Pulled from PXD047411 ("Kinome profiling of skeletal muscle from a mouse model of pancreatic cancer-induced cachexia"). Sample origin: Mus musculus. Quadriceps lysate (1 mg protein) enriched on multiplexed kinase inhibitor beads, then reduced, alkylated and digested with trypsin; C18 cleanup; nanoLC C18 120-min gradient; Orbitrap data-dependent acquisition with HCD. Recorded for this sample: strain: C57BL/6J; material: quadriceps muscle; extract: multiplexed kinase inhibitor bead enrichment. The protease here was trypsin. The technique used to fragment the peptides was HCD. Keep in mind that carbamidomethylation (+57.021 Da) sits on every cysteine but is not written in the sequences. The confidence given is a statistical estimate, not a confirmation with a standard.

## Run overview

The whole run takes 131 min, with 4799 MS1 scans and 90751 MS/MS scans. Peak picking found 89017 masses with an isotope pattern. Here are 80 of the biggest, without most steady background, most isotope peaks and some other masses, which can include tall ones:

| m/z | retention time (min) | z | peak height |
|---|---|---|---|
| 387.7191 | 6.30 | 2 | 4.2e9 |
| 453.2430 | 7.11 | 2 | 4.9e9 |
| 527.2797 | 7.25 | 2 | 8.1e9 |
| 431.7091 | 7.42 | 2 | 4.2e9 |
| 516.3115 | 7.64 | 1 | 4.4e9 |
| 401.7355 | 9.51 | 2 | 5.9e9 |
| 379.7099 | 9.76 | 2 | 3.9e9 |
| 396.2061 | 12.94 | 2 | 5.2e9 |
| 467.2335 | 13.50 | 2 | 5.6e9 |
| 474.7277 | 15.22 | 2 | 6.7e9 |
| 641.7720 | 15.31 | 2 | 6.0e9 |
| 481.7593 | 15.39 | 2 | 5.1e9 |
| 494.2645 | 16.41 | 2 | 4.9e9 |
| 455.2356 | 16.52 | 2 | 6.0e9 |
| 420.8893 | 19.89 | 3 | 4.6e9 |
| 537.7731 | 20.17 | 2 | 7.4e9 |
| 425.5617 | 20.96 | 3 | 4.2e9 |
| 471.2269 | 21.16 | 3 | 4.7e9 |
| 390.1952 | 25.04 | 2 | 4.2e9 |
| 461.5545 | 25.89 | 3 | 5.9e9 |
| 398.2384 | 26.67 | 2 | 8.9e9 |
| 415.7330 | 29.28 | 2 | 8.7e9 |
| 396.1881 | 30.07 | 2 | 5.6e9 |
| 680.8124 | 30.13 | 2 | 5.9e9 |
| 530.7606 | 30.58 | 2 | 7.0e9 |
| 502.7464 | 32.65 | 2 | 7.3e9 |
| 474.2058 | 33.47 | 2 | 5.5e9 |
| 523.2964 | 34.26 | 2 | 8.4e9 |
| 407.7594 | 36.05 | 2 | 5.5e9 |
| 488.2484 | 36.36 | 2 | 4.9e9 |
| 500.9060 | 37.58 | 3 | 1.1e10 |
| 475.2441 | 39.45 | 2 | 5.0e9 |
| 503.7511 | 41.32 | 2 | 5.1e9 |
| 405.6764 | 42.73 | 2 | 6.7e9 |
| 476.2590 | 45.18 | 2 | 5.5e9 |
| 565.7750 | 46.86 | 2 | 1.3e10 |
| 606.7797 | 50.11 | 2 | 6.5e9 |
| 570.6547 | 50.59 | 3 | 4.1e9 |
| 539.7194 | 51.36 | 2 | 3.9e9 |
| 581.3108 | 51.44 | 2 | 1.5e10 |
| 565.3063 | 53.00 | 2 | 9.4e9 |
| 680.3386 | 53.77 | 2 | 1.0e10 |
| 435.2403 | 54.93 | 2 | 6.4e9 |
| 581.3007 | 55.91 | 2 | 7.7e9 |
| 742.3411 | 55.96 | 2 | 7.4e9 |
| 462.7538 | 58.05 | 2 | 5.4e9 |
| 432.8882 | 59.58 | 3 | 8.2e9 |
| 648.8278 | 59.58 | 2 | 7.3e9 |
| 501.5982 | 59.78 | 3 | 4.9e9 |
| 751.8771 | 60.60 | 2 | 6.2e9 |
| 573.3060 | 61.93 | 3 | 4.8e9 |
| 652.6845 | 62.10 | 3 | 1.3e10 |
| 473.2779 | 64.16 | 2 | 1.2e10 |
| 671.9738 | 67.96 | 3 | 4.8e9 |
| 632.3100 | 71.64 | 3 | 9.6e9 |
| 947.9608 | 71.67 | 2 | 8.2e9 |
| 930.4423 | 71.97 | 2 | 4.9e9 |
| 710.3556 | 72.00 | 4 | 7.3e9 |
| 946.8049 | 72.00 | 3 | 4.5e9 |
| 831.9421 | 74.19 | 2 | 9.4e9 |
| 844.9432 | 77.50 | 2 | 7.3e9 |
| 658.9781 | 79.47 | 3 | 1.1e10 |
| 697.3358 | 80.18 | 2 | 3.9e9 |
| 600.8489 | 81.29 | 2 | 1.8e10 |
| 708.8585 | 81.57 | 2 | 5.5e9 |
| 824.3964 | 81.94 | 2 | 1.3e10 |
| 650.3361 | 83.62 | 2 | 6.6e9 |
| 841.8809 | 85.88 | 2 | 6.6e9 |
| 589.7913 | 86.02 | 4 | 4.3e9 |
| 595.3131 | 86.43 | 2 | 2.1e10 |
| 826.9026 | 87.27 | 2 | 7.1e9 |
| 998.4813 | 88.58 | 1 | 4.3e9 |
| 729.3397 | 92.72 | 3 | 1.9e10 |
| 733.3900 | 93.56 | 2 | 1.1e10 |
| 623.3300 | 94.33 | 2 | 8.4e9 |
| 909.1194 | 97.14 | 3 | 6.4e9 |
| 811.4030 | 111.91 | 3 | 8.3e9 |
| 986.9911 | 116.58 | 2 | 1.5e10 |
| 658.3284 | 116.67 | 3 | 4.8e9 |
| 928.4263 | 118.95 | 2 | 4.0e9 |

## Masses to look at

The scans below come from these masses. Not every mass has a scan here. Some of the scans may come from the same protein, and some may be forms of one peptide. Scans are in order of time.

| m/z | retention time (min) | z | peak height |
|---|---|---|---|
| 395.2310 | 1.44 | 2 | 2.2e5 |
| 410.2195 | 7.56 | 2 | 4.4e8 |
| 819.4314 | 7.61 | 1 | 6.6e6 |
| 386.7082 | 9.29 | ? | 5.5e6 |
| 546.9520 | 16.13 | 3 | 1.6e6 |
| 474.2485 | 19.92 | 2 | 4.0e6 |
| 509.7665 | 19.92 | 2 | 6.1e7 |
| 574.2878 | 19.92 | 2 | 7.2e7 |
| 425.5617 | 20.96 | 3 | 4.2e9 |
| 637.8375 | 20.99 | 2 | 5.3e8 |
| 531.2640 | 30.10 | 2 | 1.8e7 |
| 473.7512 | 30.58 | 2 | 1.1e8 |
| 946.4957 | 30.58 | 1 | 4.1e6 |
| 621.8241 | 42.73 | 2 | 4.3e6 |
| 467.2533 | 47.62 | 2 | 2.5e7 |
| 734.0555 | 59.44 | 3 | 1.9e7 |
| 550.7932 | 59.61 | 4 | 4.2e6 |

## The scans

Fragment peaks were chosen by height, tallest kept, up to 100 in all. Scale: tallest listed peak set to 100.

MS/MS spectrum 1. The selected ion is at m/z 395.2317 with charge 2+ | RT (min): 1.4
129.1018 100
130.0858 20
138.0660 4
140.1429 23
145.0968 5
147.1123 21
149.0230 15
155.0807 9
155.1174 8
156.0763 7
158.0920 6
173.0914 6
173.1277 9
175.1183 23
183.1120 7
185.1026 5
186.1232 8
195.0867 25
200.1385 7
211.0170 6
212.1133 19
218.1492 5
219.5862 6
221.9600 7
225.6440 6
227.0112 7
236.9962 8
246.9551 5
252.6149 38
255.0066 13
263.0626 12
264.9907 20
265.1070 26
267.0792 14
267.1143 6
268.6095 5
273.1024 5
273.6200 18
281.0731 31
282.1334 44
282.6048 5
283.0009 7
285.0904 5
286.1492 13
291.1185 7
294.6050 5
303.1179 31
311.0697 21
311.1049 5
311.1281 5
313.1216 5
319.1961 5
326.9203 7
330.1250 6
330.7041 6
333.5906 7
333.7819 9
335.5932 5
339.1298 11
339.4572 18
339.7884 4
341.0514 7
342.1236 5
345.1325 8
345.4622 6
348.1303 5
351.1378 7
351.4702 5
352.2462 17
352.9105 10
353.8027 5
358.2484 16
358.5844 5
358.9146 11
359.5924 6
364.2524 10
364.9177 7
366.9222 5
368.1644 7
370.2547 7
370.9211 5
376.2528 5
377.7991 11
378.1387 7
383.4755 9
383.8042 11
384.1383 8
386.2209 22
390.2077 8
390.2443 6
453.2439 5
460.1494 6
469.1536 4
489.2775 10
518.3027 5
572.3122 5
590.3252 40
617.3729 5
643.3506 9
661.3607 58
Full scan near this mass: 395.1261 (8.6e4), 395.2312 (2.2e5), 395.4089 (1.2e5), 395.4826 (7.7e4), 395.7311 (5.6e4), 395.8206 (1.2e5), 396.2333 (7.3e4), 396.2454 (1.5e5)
Ranked matches:
  KATVQSR, probability 98%
Assignments: 158.0920 [y1-NH3+] | 175.1183 [y1+] | 183.1120 [b2-NH3+] | 200.1385 [b2+] | 390.2077 [y3+] | 489.2775 [y4+] | 572.3122 [y5-H2O+] | 590.3252 [y5+] | 643.3506 [y6-H2O+] | 661.3607 [y6+]

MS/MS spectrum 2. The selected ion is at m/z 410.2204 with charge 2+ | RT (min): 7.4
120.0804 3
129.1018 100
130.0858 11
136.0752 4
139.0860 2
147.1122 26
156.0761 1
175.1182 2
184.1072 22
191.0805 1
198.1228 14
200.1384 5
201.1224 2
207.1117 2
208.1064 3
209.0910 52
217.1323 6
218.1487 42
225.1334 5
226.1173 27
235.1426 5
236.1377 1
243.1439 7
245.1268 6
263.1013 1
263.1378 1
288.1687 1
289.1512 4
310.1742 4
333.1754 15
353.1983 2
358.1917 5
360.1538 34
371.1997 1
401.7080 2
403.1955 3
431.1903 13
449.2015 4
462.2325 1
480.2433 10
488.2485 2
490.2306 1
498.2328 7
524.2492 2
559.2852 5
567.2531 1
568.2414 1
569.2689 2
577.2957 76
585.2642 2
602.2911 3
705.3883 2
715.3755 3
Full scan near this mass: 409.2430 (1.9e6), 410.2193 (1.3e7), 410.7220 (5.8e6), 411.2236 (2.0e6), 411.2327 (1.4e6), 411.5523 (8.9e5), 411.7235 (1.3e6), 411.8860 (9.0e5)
Ranked matches:
  NKPFDAK, probability 99%
Assignments: 120.0804 [immonium F] | 129.1018 [y1-H2O+] | 130.0858 [y1-NH3+] | 147.1122 [y1+] | 200.1384 [y2-H2O+] | 201.1224 [y2-NH3+] | 217.1323 [internal PF-CO] | 218.1487 [y2+] | 225.1334 [b2-H2O+] | 226.1173 [b2-NH3+] | 243.1439 [b2+] | 245.1268 [internal PF] | 263.1013 [internal FD] | 289.1512 [y5++] | 333.1754 [y3+] | 353.1983 [y6++] | 360.1538 [internal PFD] | 401.7080 [parent-NH3++] | 431.1903 [internal PFDA] | 462.2325 [y4-H2O+] | 480.2433 [y4+] | 488.2485 [internal KPFD] | 559.2852 [y5-H2O+] | 577.2957 [y5+] | 585.2642 [b5-NH3+] | 602.2911 [b5+] | 705.3883 [y6+]

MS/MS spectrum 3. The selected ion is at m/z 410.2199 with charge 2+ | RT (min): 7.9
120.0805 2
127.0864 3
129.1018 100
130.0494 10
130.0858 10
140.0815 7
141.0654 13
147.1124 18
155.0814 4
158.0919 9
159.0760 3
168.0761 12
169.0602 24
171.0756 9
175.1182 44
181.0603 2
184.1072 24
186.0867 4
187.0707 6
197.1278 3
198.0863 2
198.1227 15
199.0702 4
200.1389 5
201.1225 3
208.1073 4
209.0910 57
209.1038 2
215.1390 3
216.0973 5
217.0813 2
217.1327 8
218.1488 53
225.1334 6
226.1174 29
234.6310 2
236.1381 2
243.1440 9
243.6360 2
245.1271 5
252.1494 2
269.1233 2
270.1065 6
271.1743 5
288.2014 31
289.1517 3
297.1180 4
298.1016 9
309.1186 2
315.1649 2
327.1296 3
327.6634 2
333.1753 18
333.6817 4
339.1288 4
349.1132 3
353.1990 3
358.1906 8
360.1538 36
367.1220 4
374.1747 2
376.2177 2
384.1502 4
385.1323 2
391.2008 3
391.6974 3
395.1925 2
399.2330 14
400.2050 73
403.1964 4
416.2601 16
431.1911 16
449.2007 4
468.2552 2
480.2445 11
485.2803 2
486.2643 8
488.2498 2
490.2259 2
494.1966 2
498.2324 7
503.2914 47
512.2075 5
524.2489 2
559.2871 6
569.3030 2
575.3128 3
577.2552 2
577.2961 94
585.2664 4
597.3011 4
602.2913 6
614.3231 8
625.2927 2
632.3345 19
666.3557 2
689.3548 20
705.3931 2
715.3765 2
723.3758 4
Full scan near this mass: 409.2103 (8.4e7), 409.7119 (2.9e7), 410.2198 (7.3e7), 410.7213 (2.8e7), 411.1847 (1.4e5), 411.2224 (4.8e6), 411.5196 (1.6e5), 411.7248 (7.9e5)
The same precursor as scan 2. Recurring here: that scan's y1+, y2+, y3+, y4+, y5+, y5++, y6+ and y6++.
Ranked matches:
  NKPFDAK, probability 99%
Assignments: 120.0805 [immonium F] | 129.1018 [y1-H2O+] | 130.0858 [y1-NH3+] | 147.1124 [y1+] | 200.1389 [y2-H2O+] | 201.1225 [y2-NH3+] | 218.1488 [y2+] | 225.1334 [b2-H2O+] | 226.1174 [b2-NH3+] | 243.1440 [b2+] | 289.1517 [y5++] | 315.1649 [y3-H2O+] | 333.1753 [y3+] | 353.1990 [y6++] | 360.1538 [internal PFD] | 431.1911 [internal PFDA] | 480.2445 [y4+] | 488.2498 [internal KPFD] | 559.2871 [y5-H2O+] | 577.2961 [y5+] | 585.2664 [b5-NH3+] | 602.2913 [b5+] | 705.3931 [y6+]

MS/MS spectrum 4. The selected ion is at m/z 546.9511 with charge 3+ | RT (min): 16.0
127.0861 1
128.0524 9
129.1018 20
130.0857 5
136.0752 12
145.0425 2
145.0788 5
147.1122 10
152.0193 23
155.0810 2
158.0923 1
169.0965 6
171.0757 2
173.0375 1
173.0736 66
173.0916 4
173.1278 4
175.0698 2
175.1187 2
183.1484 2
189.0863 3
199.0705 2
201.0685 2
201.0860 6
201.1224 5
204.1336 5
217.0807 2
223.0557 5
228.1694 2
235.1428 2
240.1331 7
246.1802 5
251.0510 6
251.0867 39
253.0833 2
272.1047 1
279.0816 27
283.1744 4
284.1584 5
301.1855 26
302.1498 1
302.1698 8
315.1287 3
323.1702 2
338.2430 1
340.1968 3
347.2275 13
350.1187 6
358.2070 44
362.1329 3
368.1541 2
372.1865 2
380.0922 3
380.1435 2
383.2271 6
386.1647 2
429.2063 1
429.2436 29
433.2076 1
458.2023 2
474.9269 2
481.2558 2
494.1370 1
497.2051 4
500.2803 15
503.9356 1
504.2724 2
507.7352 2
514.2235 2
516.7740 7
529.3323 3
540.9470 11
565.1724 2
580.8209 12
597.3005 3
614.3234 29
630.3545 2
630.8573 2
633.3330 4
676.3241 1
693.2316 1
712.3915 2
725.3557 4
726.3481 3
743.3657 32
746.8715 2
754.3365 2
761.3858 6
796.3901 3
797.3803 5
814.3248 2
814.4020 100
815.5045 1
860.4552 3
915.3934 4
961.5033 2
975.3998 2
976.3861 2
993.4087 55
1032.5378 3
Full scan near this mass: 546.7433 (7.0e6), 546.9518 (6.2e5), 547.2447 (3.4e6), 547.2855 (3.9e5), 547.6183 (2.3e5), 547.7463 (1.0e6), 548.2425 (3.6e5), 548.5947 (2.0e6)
Ranked matches:
  ESYVKATVQSREGGK, probability 99%
Assignments: 129.1018 [y1-H2O+] | 130.0857 [y1-NH3+] | 136.0752 [immonium Y] | 147.1122 [y1+] | 189.0863 [a2+] | 199.0705 [b2-H2O+] | 204.1336 [y2+] | 217.0807 [b2+] | 362.1329 [b3-H2O+] | 372.1865 [y4-H2O+] | 380.1435 [b3+] | 474.9269 [y13+++] | 481.2558 [y9++] | 503.9356 [y14+++] | 504.2724 [y14+++ 13C] | 516.7740 [y10++] | 540.9470 [parent-H2O+++] | 580.8209 [y11++] | 630.3545 [y12++] | 630.8573 [y12++ 13C] | 633.3330 [y6+] | 746.8715 [b14++] | 761.3858 [y7+] | 860.4552 [y8+] | 961.5033 [y9+] | 1032.5378 [y10+]

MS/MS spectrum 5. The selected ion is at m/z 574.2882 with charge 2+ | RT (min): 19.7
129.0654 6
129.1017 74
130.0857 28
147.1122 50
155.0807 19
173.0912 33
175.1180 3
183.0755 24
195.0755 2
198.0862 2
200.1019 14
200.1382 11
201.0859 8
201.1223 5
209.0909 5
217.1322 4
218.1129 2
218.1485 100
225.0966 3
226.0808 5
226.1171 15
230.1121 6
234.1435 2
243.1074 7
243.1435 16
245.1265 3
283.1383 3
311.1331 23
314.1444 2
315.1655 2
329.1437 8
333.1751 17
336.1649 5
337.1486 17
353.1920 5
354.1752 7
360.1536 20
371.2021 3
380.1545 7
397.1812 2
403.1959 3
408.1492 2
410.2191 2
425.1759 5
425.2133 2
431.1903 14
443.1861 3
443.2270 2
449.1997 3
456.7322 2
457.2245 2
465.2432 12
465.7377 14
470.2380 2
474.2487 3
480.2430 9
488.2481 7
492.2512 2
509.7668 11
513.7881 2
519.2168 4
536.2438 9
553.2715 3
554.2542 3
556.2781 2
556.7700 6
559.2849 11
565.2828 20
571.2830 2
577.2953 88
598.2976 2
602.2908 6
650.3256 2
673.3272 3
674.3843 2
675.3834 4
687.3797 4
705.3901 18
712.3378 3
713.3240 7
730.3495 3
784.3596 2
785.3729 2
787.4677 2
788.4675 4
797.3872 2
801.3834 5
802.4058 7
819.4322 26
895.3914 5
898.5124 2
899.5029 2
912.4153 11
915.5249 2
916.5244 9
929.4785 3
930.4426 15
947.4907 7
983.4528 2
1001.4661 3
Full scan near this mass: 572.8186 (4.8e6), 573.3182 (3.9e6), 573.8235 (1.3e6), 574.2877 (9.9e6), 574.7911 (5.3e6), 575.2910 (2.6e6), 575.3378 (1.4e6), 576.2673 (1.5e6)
Against scan 2, this peptide measures about 328.14 Da heavier. Shared peaks include that scan's y1+, y2+, y3+, y4+, y5+ and y6+. Moved by the same mass: scan 2's b2+ to 571.2830 (b5+ here).
Ranked matches:
  EAQNKPFDAK, probability 99%
Assignments: 129.1017 [y1-H2O+] | 130.0857 [y1-NH3+] | 147.1122 [y1+] | 173.0912 [a2+] | 183.0755 [b2-H2O+] | 200.1019 [internal AQ] | 200.1382 [y2-H2O+] | 201.0859 [b2+] | 201.1223 [y2-NH3+] | 217.1322 [internal PF-CO] | 218.1485 [y2+] | 243.1074 [internal QN] | 243.1435 [internal NK] | 245.1265 [internal PF] | 311.1331 [b3-H2O+] | 314.1444 [internal AQN] | 315.1655 [y3-H2O+] | 329.1437 [b3+] | 333.1751 [y3+] | 360.1536 [internal PFD] | 371.2021 [internal QNK] | 410.2191 [y7++] | 425.1759 [b4-H2O+] | 431.1903 [internal PFDA] | 443.1861 [b4+] | 465.2432 [y8-H2O++] | 465.7377 [y8-NH3++] | 474.2487 [y8++] | 480.2430 [y4+] | 488.2481 [internal KPFD] | 509.7668 [y9++] | 553.2715 [b5-H2O+] | 554.2542 [b5-NH3+] | 559.2849 [y5-H2O+] | 565.2828 [parent-H2O++] | 571.2830 [b5+] | 577.2953 [y5+] | 650.3256 [b6-H2O+] | 687.3797 [y6-H2O+] | 705.3901 [y6+] | 797.3872 [b7-H2O+] | 802.4058 [y7-NH3+] | 819.4322 [y7+] | 912.4153 [b8-H2O+] | 929.4785 [y8-H2O+] | 947.4907 [y8+] | 983.4528 [b9-H2O+] | 1001.4661 [b9+]

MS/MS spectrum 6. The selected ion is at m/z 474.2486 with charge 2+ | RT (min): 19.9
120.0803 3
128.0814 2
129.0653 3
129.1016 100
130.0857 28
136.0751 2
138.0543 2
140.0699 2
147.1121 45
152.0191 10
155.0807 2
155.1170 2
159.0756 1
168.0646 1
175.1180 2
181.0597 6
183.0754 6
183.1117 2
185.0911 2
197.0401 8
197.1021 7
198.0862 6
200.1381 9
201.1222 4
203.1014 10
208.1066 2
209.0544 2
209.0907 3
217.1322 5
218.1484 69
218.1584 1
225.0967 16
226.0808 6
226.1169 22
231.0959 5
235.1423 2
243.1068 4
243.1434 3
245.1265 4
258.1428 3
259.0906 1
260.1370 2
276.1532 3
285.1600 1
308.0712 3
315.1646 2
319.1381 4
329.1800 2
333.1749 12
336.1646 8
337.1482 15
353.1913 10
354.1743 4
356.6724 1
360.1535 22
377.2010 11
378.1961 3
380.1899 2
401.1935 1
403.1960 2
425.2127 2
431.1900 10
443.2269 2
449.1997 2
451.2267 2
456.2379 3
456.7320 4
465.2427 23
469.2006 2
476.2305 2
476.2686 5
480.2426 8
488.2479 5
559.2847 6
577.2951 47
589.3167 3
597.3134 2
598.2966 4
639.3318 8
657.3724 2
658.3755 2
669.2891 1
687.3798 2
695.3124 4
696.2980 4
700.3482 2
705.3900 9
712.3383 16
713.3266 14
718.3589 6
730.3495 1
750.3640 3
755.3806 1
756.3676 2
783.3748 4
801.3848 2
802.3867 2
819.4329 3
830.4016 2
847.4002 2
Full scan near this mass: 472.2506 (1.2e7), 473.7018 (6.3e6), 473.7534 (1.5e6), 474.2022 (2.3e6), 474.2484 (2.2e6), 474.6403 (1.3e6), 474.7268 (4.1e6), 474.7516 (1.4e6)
Relative to scan 2, this peptide measures about 128.06 Da heavier. Shared peaks include scan 2's y1+, y2+, y3+, y4+, y5+ and y6+. Shifted by that mass: that scan's b5+ to 730.3495 (b6+ here).
Ranked matches:
  QNKPFDAK, probability 99%
Assignments: 120.0803 [immonium F] | 129.1016 [y1-H2O+] | 130.0857 [y1-NH3+] | 147.1121 [y1+] | 200.1381 [y2-H2O+] | 201.1222 [y2-NH3+] | 217.1322 [internal PF-CO] | 218.1484 [y2+] | 225.0967 [b2-H2O+] | 226.0808 [b2-NH3+] | 226.1169 [b4-NH3++] | 243.1068 [b2+] | 243.1434 [internal NK] | 245.1265 [internal PF] | 315.1646 [y3-H2O+] | 333.1749 [y3+] | 353.1913 [b3-H2O+] | 354.1743 [b3-NH3+] | 356.6724 [b6-H2O++] | 360.1535 [internal PFD] | 401.1935 [b7++] | 431.1900 [internal PFDA] | 451.2267 [b4-NH3+] | 465.2427 [parent-H2O++] | 480.2426 [y4+] | 488.2479 [internal KPFD] | 559.2847 [y5-H2O+] | 577.2951 [y5+] | 597.3134 [b5-H2O+] | 598.2966 [b5-NH3+] | 687.3798 [y6-H2O+] | 705.3900 [y6+] | 712.3383 [b6-H2O+] | 713.3266 [b6-NH3+] | 730.3495 [b6+] | 783.3748 [b7-H2O+] | 801.3848 [b7+] | 802.3867 [b7+ 13C] | 819.4329 [y7+]

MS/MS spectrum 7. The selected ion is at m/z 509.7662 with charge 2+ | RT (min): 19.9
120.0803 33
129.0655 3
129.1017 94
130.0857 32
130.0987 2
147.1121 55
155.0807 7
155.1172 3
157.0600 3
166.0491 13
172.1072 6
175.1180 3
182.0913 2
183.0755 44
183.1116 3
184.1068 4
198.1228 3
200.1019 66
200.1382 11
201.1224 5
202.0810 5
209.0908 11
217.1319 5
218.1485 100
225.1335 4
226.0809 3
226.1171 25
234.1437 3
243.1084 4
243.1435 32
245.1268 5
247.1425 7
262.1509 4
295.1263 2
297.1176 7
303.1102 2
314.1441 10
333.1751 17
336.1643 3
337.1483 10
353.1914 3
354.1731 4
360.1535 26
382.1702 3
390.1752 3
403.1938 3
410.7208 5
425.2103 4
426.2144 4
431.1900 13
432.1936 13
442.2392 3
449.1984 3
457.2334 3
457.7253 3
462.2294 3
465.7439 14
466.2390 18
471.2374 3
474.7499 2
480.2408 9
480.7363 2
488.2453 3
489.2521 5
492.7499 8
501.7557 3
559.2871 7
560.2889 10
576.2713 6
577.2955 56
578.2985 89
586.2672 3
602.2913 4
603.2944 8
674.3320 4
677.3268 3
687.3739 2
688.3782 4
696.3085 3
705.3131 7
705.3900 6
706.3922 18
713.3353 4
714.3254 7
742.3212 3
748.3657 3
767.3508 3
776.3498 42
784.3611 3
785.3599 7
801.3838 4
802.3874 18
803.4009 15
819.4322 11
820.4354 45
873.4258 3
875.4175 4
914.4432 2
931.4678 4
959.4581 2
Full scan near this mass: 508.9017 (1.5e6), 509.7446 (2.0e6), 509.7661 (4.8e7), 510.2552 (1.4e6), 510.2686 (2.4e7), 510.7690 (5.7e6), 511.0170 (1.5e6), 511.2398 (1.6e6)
Against scan 6, this peptide measures about 71.04 Da heavier. The two peak together, so the shorter may have broken off the longer in the ion source. Shared peaks include scan 6's y1+, y2+, y3+, y4+, y5+, y6+ and y7+. Moved by the same mass: scan 6's b2+ to 314.1441 (b3+ here), b6+ to 801.3838 (b7+ here).
Ranked matches:
  AQNKPFDAK, probability 99%
Assignments: 120.0803 [immonium F] | 129.1017 [y1-H2O+] | 130.0857 [y1-NH3+] | 147.1121 [y1+] | 172.1072 [a2+] | 182.0913 [b2-H2O+] | 183.0755 [b2-NH3+] | 200.1019 [b2+] | 200.1382 [y2-H2O+] | 201.1224 [y2-NH3+] | 217.1319 [internal PF-CO] | 218.1485 [y2+] | 243.1084 [internal QN] | 243.1435 [internal NK] | 245.1268 [internal PF] | 297.1176 [b3-NH3+] | 314.1441 [b3+] | 333.1751 [y3+] | 360.1535 [internal PFD] | 425.2103 [b4-NH3+] | 431.1900 [internal PFDA] | 442.2392 [b4+] | 462.2294 [y4-H2O+] | 480.2408 [y4+] | 488.2453 [internal KPFD] | 559.2871 [y5-H2O+] | 577.2955 [y5+] | 687.3739 [y6-H2O+] | 705.3900 [y6+] | 784.3611 [b7-NH3+] | 801.3838 [b7+] | 819.4322 [y7+]

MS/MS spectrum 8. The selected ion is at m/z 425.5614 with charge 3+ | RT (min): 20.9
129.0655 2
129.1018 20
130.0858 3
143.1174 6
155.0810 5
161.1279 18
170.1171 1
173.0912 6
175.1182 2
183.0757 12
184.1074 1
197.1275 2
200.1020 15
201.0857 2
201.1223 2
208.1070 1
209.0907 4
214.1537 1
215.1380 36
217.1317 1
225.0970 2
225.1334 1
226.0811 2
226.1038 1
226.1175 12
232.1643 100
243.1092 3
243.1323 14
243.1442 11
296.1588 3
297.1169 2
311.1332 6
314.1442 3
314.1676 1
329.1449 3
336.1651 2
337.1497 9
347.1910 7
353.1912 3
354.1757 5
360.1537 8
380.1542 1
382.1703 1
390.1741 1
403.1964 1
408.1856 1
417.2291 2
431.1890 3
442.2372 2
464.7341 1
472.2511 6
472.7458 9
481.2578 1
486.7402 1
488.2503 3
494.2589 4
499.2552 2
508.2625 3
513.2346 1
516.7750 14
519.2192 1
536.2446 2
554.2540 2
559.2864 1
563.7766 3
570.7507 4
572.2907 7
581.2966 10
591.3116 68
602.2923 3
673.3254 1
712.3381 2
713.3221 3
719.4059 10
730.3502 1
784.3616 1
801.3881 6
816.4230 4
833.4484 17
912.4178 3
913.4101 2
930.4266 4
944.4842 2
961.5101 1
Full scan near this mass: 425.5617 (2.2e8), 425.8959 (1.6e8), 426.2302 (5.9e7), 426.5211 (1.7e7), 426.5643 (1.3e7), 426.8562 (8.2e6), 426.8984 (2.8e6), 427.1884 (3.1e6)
Ranked matches: unidentified

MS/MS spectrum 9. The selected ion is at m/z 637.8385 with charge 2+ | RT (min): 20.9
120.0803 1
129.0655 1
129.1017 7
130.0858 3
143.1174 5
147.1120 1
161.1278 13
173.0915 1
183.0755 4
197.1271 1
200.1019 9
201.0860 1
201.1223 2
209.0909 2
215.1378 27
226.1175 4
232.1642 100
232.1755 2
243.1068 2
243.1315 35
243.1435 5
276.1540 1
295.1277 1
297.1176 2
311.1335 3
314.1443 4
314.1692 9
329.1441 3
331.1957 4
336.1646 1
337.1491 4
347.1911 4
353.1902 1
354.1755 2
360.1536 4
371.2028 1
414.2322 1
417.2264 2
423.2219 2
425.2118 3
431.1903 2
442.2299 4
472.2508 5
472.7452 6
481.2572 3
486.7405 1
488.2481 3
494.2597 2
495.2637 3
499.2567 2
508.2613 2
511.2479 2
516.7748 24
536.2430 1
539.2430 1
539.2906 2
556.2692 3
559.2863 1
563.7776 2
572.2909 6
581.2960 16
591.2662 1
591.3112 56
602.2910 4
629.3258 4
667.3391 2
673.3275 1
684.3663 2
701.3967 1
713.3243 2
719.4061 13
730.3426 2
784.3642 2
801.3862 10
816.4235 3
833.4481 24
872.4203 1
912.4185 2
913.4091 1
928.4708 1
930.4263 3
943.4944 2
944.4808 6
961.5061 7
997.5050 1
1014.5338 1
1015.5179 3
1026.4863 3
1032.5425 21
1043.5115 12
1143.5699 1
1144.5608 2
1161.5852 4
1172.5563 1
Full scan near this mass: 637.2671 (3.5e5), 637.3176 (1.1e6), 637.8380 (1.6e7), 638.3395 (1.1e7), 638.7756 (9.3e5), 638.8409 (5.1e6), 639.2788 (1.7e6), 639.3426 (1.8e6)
Ranked matches: unassigned

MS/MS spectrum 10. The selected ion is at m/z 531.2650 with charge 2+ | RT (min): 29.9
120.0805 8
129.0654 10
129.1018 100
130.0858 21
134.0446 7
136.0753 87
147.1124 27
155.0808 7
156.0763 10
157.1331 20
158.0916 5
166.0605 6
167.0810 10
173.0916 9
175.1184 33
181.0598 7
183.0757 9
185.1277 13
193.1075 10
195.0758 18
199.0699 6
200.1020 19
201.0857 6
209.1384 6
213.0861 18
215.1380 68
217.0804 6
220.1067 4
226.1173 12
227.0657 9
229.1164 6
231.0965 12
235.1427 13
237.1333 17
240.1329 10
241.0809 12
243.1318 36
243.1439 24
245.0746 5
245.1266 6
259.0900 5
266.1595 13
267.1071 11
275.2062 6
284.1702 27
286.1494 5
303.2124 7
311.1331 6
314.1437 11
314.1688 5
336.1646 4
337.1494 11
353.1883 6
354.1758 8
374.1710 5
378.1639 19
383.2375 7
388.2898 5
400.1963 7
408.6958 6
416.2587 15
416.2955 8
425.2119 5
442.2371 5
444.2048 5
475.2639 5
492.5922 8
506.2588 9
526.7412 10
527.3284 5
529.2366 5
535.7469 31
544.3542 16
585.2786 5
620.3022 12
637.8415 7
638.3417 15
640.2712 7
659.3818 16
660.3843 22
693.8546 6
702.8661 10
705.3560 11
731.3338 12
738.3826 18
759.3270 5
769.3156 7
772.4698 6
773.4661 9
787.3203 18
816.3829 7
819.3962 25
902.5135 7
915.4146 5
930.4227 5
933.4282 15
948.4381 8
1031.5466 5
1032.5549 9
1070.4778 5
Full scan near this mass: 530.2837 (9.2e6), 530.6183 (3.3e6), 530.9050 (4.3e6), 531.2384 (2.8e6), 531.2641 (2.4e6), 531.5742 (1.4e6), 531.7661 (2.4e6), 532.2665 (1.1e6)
Ranked matches:
  IEAQNKPFD, probability 95%
Assignments: 120.0805 [immonium F] | 134.0446 [y1+] | 215.1380 [a2+] | 243.1318 [b2+] | 314.1688 [b3+] | 378.1639 [y3+] | 506.2588 [y4+] | 620.3022 [y5+] | 731.3338 [y6-NH3+] | 819.3962 [y7+] | 930.4227 [y8-H2O+] | 948.4381 [y8+]

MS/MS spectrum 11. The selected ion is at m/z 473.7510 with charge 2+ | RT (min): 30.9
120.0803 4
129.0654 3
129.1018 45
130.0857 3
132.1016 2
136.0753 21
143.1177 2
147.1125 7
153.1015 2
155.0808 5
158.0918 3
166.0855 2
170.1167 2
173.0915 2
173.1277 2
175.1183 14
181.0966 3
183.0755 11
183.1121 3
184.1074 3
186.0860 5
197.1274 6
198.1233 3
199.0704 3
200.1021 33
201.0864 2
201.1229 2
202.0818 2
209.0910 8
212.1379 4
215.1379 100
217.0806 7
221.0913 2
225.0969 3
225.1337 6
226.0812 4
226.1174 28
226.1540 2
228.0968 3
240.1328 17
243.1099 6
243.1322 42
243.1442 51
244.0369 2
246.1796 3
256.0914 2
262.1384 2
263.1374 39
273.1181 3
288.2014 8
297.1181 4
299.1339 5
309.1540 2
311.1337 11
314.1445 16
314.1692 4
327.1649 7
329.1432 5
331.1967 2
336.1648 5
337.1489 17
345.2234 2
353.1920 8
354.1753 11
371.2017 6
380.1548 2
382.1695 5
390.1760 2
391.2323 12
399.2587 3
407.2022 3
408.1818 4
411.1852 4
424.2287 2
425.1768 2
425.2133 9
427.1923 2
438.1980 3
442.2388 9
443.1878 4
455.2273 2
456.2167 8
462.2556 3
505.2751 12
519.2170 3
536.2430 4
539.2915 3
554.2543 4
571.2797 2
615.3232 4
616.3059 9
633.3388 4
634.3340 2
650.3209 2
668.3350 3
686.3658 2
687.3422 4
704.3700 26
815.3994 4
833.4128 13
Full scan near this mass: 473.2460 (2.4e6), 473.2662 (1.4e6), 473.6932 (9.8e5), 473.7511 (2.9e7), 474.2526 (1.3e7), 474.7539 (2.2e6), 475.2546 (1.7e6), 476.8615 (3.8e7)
Against scan 10, the neutral mass is about 115.03 Da lighter. The peaks in common include scan 10's b2+ and b3+. Shifted by that mass: that scan's y3+ to 263.1374 (y2+ here), y4+ to 391.2323 (y3+ here), y5+ to 505.2751 (y4+ here), y7+ to 704.3700 (y6+ here), y8+ to 833.4128 (y7+ here).
Ranked matches:
  IEAQNKPF, probability 99%
Assignments: 120.0803 [immonium F] | 166.0855 [y1+] | 215.1379 [a2+] | 243.1322 [b2+] | 263.1374 [y2+] | 311.1337 [internal EAQ-H2O] | 314.1445 [internal AQN] | 314.1692 [b3+] | 329.1432 [internal EAQ] | 371.2017 [internal QNK] | 391.2323 [y3+] | 442.2388 [internal AQNK] | 443.1878 [internal EAQN] | 505.2751 [y4+] | 616.3059 [y5-NH3+] | 633.3388 [y5+] | 687.3422 [y6-NH3+] | 704.3700 [y6+] | 815.3994 [y7-H2O+] | 833.4128 [y7+]

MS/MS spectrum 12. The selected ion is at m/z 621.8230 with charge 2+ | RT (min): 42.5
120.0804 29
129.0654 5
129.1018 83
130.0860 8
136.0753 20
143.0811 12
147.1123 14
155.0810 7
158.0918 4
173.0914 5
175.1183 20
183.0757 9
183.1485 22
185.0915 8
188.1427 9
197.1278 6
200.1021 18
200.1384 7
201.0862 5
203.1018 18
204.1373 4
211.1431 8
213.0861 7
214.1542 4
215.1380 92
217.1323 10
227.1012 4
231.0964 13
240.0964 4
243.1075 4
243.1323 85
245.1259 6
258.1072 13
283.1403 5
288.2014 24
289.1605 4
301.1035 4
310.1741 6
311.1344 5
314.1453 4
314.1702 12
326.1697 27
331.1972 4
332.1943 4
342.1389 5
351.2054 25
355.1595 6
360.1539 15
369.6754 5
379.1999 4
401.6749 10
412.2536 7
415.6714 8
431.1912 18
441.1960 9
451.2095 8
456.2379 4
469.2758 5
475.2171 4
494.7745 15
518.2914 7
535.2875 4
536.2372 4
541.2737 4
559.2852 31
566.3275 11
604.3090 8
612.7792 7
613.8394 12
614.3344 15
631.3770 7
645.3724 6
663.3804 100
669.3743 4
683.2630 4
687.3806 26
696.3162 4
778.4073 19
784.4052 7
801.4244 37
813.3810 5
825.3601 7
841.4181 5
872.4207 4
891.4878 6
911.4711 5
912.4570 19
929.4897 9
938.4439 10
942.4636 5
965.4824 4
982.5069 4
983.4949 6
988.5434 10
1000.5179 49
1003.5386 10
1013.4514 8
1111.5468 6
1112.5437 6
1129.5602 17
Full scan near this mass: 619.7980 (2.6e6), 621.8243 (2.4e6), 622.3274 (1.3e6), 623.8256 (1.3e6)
Against scan 10, the neutral mass is about 181.12 Da heavier. Recurring here: that scan's b2+ and b3+. Moved by the same mass: scan 10's y3+ to 559.2852 (y5+ here), y4+ to 687.3806 (y6+ here), y5+ to 801.4244 (y7+ here), y7+ to 1000.5179 (y9+ here), y8+ to 1129.5602 (y10+ here).
Ranked matches:
  IEAQNKPFD[Dehydrated]AK, probability 85%
  other, probability 15%
Assignments: 120.0804 [immonium F] | 129.1018 [y1-H2O+] | 130.0860 [y1-NH3+] | 147.1123 [y1+] | 200.1384 [y2-H2O+] | 215.1380 [a2+] | 243.1323 [b2+] | 314.1453 [internal AQN] | 314.1702 [b3+] | 456.2379 [b8-NH3++] | 541.2737 [y5-H2O+] | 559.2852 [y5+] | 669.3743 [y6-H2O+] | 687.3806 [y6+] | 801.4244 [y7+] | 912.4570 [y8-NH3+] | 929.4897 [y8+] | 982.5069 [y9-H2O+] | 983.4949 [y9-NH3+] | 1000.5179 [y9+] | 1111.5468 [y10-H2O+] | 1112.5437 [y10-NH3+] | 1129.5602 [y10+]

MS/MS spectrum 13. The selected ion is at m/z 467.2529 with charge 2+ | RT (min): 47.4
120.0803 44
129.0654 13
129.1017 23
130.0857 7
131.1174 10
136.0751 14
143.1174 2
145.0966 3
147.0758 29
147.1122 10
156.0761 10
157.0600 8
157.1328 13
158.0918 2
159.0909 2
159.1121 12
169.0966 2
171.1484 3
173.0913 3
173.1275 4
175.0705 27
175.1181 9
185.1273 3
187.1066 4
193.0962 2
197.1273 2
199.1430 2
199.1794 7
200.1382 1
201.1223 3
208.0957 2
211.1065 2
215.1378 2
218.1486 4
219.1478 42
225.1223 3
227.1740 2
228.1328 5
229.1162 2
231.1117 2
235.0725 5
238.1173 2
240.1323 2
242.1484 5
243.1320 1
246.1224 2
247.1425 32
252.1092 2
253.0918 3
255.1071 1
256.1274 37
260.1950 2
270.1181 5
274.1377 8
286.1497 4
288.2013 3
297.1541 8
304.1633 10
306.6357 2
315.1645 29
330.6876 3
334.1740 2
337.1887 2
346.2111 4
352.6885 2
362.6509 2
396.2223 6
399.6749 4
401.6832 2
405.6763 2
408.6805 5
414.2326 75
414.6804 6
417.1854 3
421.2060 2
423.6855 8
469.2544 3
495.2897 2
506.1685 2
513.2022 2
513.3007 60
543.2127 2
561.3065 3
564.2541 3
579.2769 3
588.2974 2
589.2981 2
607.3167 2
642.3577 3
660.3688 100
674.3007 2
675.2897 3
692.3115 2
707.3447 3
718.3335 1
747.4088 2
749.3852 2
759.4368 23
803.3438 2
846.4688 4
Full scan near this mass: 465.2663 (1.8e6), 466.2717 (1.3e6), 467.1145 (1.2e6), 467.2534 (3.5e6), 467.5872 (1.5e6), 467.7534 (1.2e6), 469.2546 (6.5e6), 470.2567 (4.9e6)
Ranked matches:
  SSVFVVD[Dehydrated]AK, probability 90%
Assignments: 120.0803 [immonium F] | 129.1017 [y1-H2O+] | 130.0857 [y1-NH3+] | 147.0758 [a2+] | 147.1122 [y1+] | 157.0600 [b2-H2O+] | 159.1121 [internal SV-CO] | 169.0966 [internal SV-H2O] | 171.1484 [internal VV-CO] | 175.0705 [b2+] | 187.1066 [internal SV] | 199.1430 [internal VV] | 200.1382 [y2-H2O+] | 201.1223 [y2-NH3+] | 218.1486 [y2+] | 219.1478 [internal VF-CO] | 247.1425 [internal VF] | 256.1274 [b3-H2O+] | 274.1377 [b3+] | 297.1541 [y3-H2O+] | 315.1645 [y3+] | 330.6876 [y6++] | 334.1740 [internal SVF] | 346.2111 [internal VFV] | 396.2223 [y4-H2O+] | 414.2326 [y4+] | 421.2060 [b4+] | 495.2897 [y5-H2O+] | 513.3007 [y5+] | 642.3577 [y6-H2O+] | 660.3688 [y6+] | 759.4368 [y7+] | 846.4688 [y8+]

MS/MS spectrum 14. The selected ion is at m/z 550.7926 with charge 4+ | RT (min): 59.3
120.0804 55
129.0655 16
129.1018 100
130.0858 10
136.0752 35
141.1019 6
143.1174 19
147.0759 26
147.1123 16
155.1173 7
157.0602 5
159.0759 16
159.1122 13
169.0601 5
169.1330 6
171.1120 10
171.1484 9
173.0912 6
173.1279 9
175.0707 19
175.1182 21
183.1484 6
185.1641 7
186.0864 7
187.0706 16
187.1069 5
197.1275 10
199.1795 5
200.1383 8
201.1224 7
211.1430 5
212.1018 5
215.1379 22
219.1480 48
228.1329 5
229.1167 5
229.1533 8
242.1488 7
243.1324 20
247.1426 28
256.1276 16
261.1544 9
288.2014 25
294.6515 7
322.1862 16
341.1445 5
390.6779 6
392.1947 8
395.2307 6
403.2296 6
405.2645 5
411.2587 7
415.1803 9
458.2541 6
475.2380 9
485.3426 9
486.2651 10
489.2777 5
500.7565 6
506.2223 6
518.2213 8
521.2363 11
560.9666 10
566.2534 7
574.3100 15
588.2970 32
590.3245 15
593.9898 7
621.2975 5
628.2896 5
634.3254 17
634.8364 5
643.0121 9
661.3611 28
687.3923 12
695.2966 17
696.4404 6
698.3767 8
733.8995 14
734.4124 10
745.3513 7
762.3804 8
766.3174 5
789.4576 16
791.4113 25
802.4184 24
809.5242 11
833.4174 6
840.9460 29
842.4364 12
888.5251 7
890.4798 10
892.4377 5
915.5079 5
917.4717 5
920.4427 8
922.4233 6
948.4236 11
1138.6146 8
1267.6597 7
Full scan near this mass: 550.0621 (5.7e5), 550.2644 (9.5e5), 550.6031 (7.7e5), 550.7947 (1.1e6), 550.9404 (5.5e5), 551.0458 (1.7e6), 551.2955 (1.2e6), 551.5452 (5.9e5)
Compared with scan 1, the neutral mass is about 1410.69 Da heavier. Recurring here: scan 1's y1+, y4+, y5+ and y6+.
Ranked matches:
  SSVFVVDAKESYVKATVQSR, probability 99%
Assignments: 120.0804 [immonium F] | 136.0752 [immonium Y] | 147.0759 [a2+] | 157.0602 [b2-H2O+] | 175.0707 [b2+] | 175.1182 [y1+] | 256.1276 [b3-H2O+] | 395.2307 [y7++] | 489.2777 [y4+] | 560.9666 [y15+++] | 590.3245 [y5+] | 593.9898 [y16+++] | 643.0121 [y17+++] | 661.3611 [y6+] | 698.3767 [y12++] | 733.8995 [y13++] | 789.4576 [y7+] | 791.4113 [y14++] | 840.9460 [y15++] | 888.5251 [y8+] | 890.4798 [y16++] | 1138.6146 [y10+] | 1267.6597 [y11+]
Probable co-eluting peptide: KAGTQIENIEEDFR, 3+, precursor 550.61. Ions: 200.1383 [b2+] | 322.1862 [y2+] | 486.2651 [b5+] | 566.2534 [y4+] | 695.2966 [y5+] | 842.4364 [b8+] | 922.4233 [y7+]

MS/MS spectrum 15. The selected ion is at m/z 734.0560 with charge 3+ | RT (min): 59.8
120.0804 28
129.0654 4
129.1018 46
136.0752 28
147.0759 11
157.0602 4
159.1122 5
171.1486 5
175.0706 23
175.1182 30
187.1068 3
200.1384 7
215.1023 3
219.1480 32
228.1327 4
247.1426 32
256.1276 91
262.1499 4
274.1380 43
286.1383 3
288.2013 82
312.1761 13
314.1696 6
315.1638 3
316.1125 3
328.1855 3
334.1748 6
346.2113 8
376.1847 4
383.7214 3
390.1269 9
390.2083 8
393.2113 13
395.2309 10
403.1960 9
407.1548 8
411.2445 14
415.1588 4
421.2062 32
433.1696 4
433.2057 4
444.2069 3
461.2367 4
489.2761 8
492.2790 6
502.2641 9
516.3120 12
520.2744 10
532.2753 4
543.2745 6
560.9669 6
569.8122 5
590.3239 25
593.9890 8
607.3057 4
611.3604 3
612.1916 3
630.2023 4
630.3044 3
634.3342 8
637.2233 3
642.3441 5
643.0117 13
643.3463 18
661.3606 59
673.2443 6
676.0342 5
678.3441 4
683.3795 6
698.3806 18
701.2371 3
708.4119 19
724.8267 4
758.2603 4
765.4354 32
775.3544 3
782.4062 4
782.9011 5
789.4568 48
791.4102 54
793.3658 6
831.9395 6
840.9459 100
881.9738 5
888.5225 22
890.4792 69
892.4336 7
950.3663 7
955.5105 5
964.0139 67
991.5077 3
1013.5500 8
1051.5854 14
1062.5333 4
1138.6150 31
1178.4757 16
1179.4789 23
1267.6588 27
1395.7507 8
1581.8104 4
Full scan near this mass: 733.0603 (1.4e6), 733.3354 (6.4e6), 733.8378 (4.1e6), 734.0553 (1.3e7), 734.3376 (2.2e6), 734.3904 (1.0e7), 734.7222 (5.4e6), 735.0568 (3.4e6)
Same neutral mass as scan 14, at another charge and at about the same time. The peaks in common include that scan's y8+, y10+, y11+, y12++, y14++, y15++, y16++ and y17+++.
Ranked matches:
  SSVFVVDAKESYVKATVQSR, probability 99%
Assignments: 120.0804 [immonium F] | 136.0752 [immonium Y] | 147.0759 [a2+] | 157.0602 [b2-H2O+] | 159.1122 [internal SV-CO] | 175.0706 [b2+] | 175.1182 [y1+] | 187.1068 [internal SV] | 200.1384 [internal AK] | 215.1023 [internal VD] | 219.1480 [internal VF-CO] | 228.1327 [internal VQ] | 247.1426 [internal VF] | 256.1276 [b3-H2O+] | 262.1499 [y2+] | 274.1380 [b3+] | 286.1383 [internal VDA] | 314.1696 [internal VVD] | 315.1638 [internal DAK] | 334.1748 [internal SVF] | 346.2113 [internal VFV] | 390.2083 [y3+] | 393.2113 [a4+] | 395.2309 [y7++] | 403.1960 [b4-H2O+] | 421.2062 [b4+] | 444.2069 [internal DAKE] | 461.2367 [internal FVVD] | 489.2761 [y4+] | 492.2790 [a5+] | 502.2641 [b5-H2O+] | 520.2744 [b5+] | 569.8122 [y10++] | 590.3239 [y5+] | 634.3342 [y11++] | 643.0117 [y17+++] | 643.3463 [y6-H2O+] | 661.3606 [y6+] | 676.0342 [y18+++] | 698.3806 [y12++] | 782.4062 [y14-H2O++] | 782.9011 [y14-NH3++] | 789.4568 [y7+] | 791.4102 [y14++] | 831.9395 [y15-H2O++] | 840.9459 [y15++] | 881.9738 [y16-NH3++] | 888.5225 [y8+] | 890.4792 [y16++] | 964.0139 [y17++] | 1013.5500 [y18++] | 1051.5854 [y9+] | 1062.5333 [b10+] | 1138.6150 [y10+] | 1267.6588 [y11+] | 1395.7507 [y12+] | 1581.8104 [y14+]

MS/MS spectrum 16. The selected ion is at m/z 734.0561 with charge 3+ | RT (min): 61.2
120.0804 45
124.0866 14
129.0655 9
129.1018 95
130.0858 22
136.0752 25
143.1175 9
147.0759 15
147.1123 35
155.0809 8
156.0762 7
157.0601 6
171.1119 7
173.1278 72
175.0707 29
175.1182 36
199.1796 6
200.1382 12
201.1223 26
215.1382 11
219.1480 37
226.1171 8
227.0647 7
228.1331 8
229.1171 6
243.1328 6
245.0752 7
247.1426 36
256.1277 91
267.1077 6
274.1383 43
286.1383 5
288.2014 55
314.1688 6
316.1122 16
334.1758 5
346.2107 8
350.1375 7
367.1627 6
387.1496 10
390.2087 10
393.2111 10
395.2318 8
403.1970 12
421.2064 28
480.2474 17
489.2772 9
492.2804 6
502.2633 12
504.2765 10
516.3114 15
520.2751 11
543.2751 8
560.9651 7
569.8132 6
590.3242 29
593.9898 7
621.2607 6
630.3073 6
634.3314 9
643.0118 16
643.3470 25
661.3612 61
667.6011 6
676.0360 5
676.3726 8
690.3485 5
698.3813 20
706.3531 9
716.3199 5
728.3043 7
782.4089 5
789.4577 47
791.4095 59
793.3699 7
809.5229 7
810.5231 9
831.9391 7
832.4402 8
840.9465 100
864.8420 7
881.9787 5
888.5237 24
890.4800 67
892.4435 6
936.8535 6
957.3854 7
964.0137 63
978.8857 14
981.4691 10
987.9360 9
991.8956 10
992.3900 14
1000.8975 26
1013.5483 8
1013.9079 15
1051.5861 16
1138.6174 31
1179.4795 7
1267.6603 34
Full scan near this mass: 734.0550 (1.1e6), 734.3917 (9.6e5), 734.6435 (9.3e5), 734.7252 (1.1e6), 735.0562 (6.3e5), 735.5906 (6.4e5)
Same precursor as scan 15. The peaks in common include scan 15's y11++, y12++, y14++, y15++, y16++, y17++, y17+++ and y18+++.
Ranked matches:
  SSVFVVDAKESYVKATVQSR, probability 99%
Assignments: 120.0804 [immonium F] | 136.0752 [immonium Y] | 147.0759 [a2+] | 157.0601 [b2-H2O+] | 173.1278 [internal TV-CO] | 175.0707 [b2+] | 175.1182 [y1+] | 200.1382 [internal AK] | 201.1223 [internal TV] | 219.1480 [internal VF-CO] | 228.1331 [internal VQ] | 247.1426 [internal VF] | 256.1277 [b3-H2O+] | 274.1383 [b3+] | 286.1383 [internal VDA] | 314.1688 [internal VVD] | 334.1758 [internal SVF] | 346.2107 [internal VFV] | 390.2087 [y3+] | 393.2111 [a4+] | 395.2318 [y7++] | 403.1970 [b4-H2O+] | 421.2064 [b4+] | 489.2772 [y4+] | 492.2804 [a5+] | 502.2633 [b5-H2O+] | 520.2751 [b5+] | 569.8132 [y10++] | 590.3242 [y5+] | 634.3314 [y11++] | 643.0118 [y17+++] | 643.3470 [y6-H2O+] | 661.3612 [y6+] | 676.0360 [y18+++] | 676.3726 [y18+++ 13C] | 698.3813 [y12++] | 706.3531 [b13++] | 782.4089 [y14-H2O++] | 789.4577 [y7+] | 791.4095 [y14++] | 831.9391 [y15-H2O++] | 832.4402 [y15-NH3++] | 840.9465 [y15++] | 888.5237 [y8+] | 890.4800 [y16++] | 964.0137 [y17++] | 1051.5861 [y9+] | 1138.6174 [y10+] | 1267.6603 [y11+]

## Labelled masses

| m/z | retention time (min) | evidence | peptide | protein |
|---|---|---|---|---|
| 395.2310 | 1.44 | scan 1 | KATVQSR | Myh4 (or a close relative) |
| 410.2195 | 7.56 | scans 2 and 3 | NKPFDAK | Myh4 (or a close relative) |
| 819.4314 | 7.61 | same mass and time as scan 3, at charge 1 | NKPFDAK | Myh4 (or a close relative) |
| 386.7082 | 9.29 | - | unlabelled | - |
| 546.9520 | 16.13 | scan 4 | ESYVKATVQSREGGK | Myh4 |
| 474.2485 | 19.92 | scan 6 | QNKPFDAK | Myh4 (or a close relative) |
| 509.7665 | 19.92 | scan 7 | AQNKPFDAK | Myh4 (or a close relative) |
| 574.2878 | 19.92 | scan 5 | EAQNKPFDAK | Myh4 (or a close relative) |
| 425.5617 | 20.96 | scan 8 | unlabelled | - |
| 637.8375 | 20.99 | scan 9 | unlabelled | - |
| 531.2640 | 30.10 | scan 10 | IEAQNKPFD | Myh4 (or a close relative) |
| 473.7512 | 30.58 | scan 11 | IEAQNKPF | Myh4 (or a close relative) |
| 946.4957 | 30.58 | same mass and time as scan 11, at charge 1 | IEAQNKPF | Myh4 (or a close relative) |
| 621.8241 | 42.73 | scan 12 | IEAQNKPFD[Dehydrated]AK | Myh4 (or a close relative) |
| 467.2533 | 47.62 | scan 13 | SSVFVVD[Dehydrated]AK | Myh4 (or a close relative) |
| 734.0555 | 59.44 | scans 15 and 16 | SSVFVVDAKESYVKATVQSR | Myh4 |
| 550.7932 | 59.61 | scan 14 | SSVFVVDAKESYVKATVQSR | Myh4 |

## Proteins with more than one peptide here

- Scans 1, 2, 3, 4, 5, 6, 7, 10, 11, 12, 13, 14, 15 and 16: 11 peptides of Myosin-4 (Myh4, Q5SX39). These scans cover residues 25-59 of its 1939 residues. 9 of the peptides could also come from a close relative.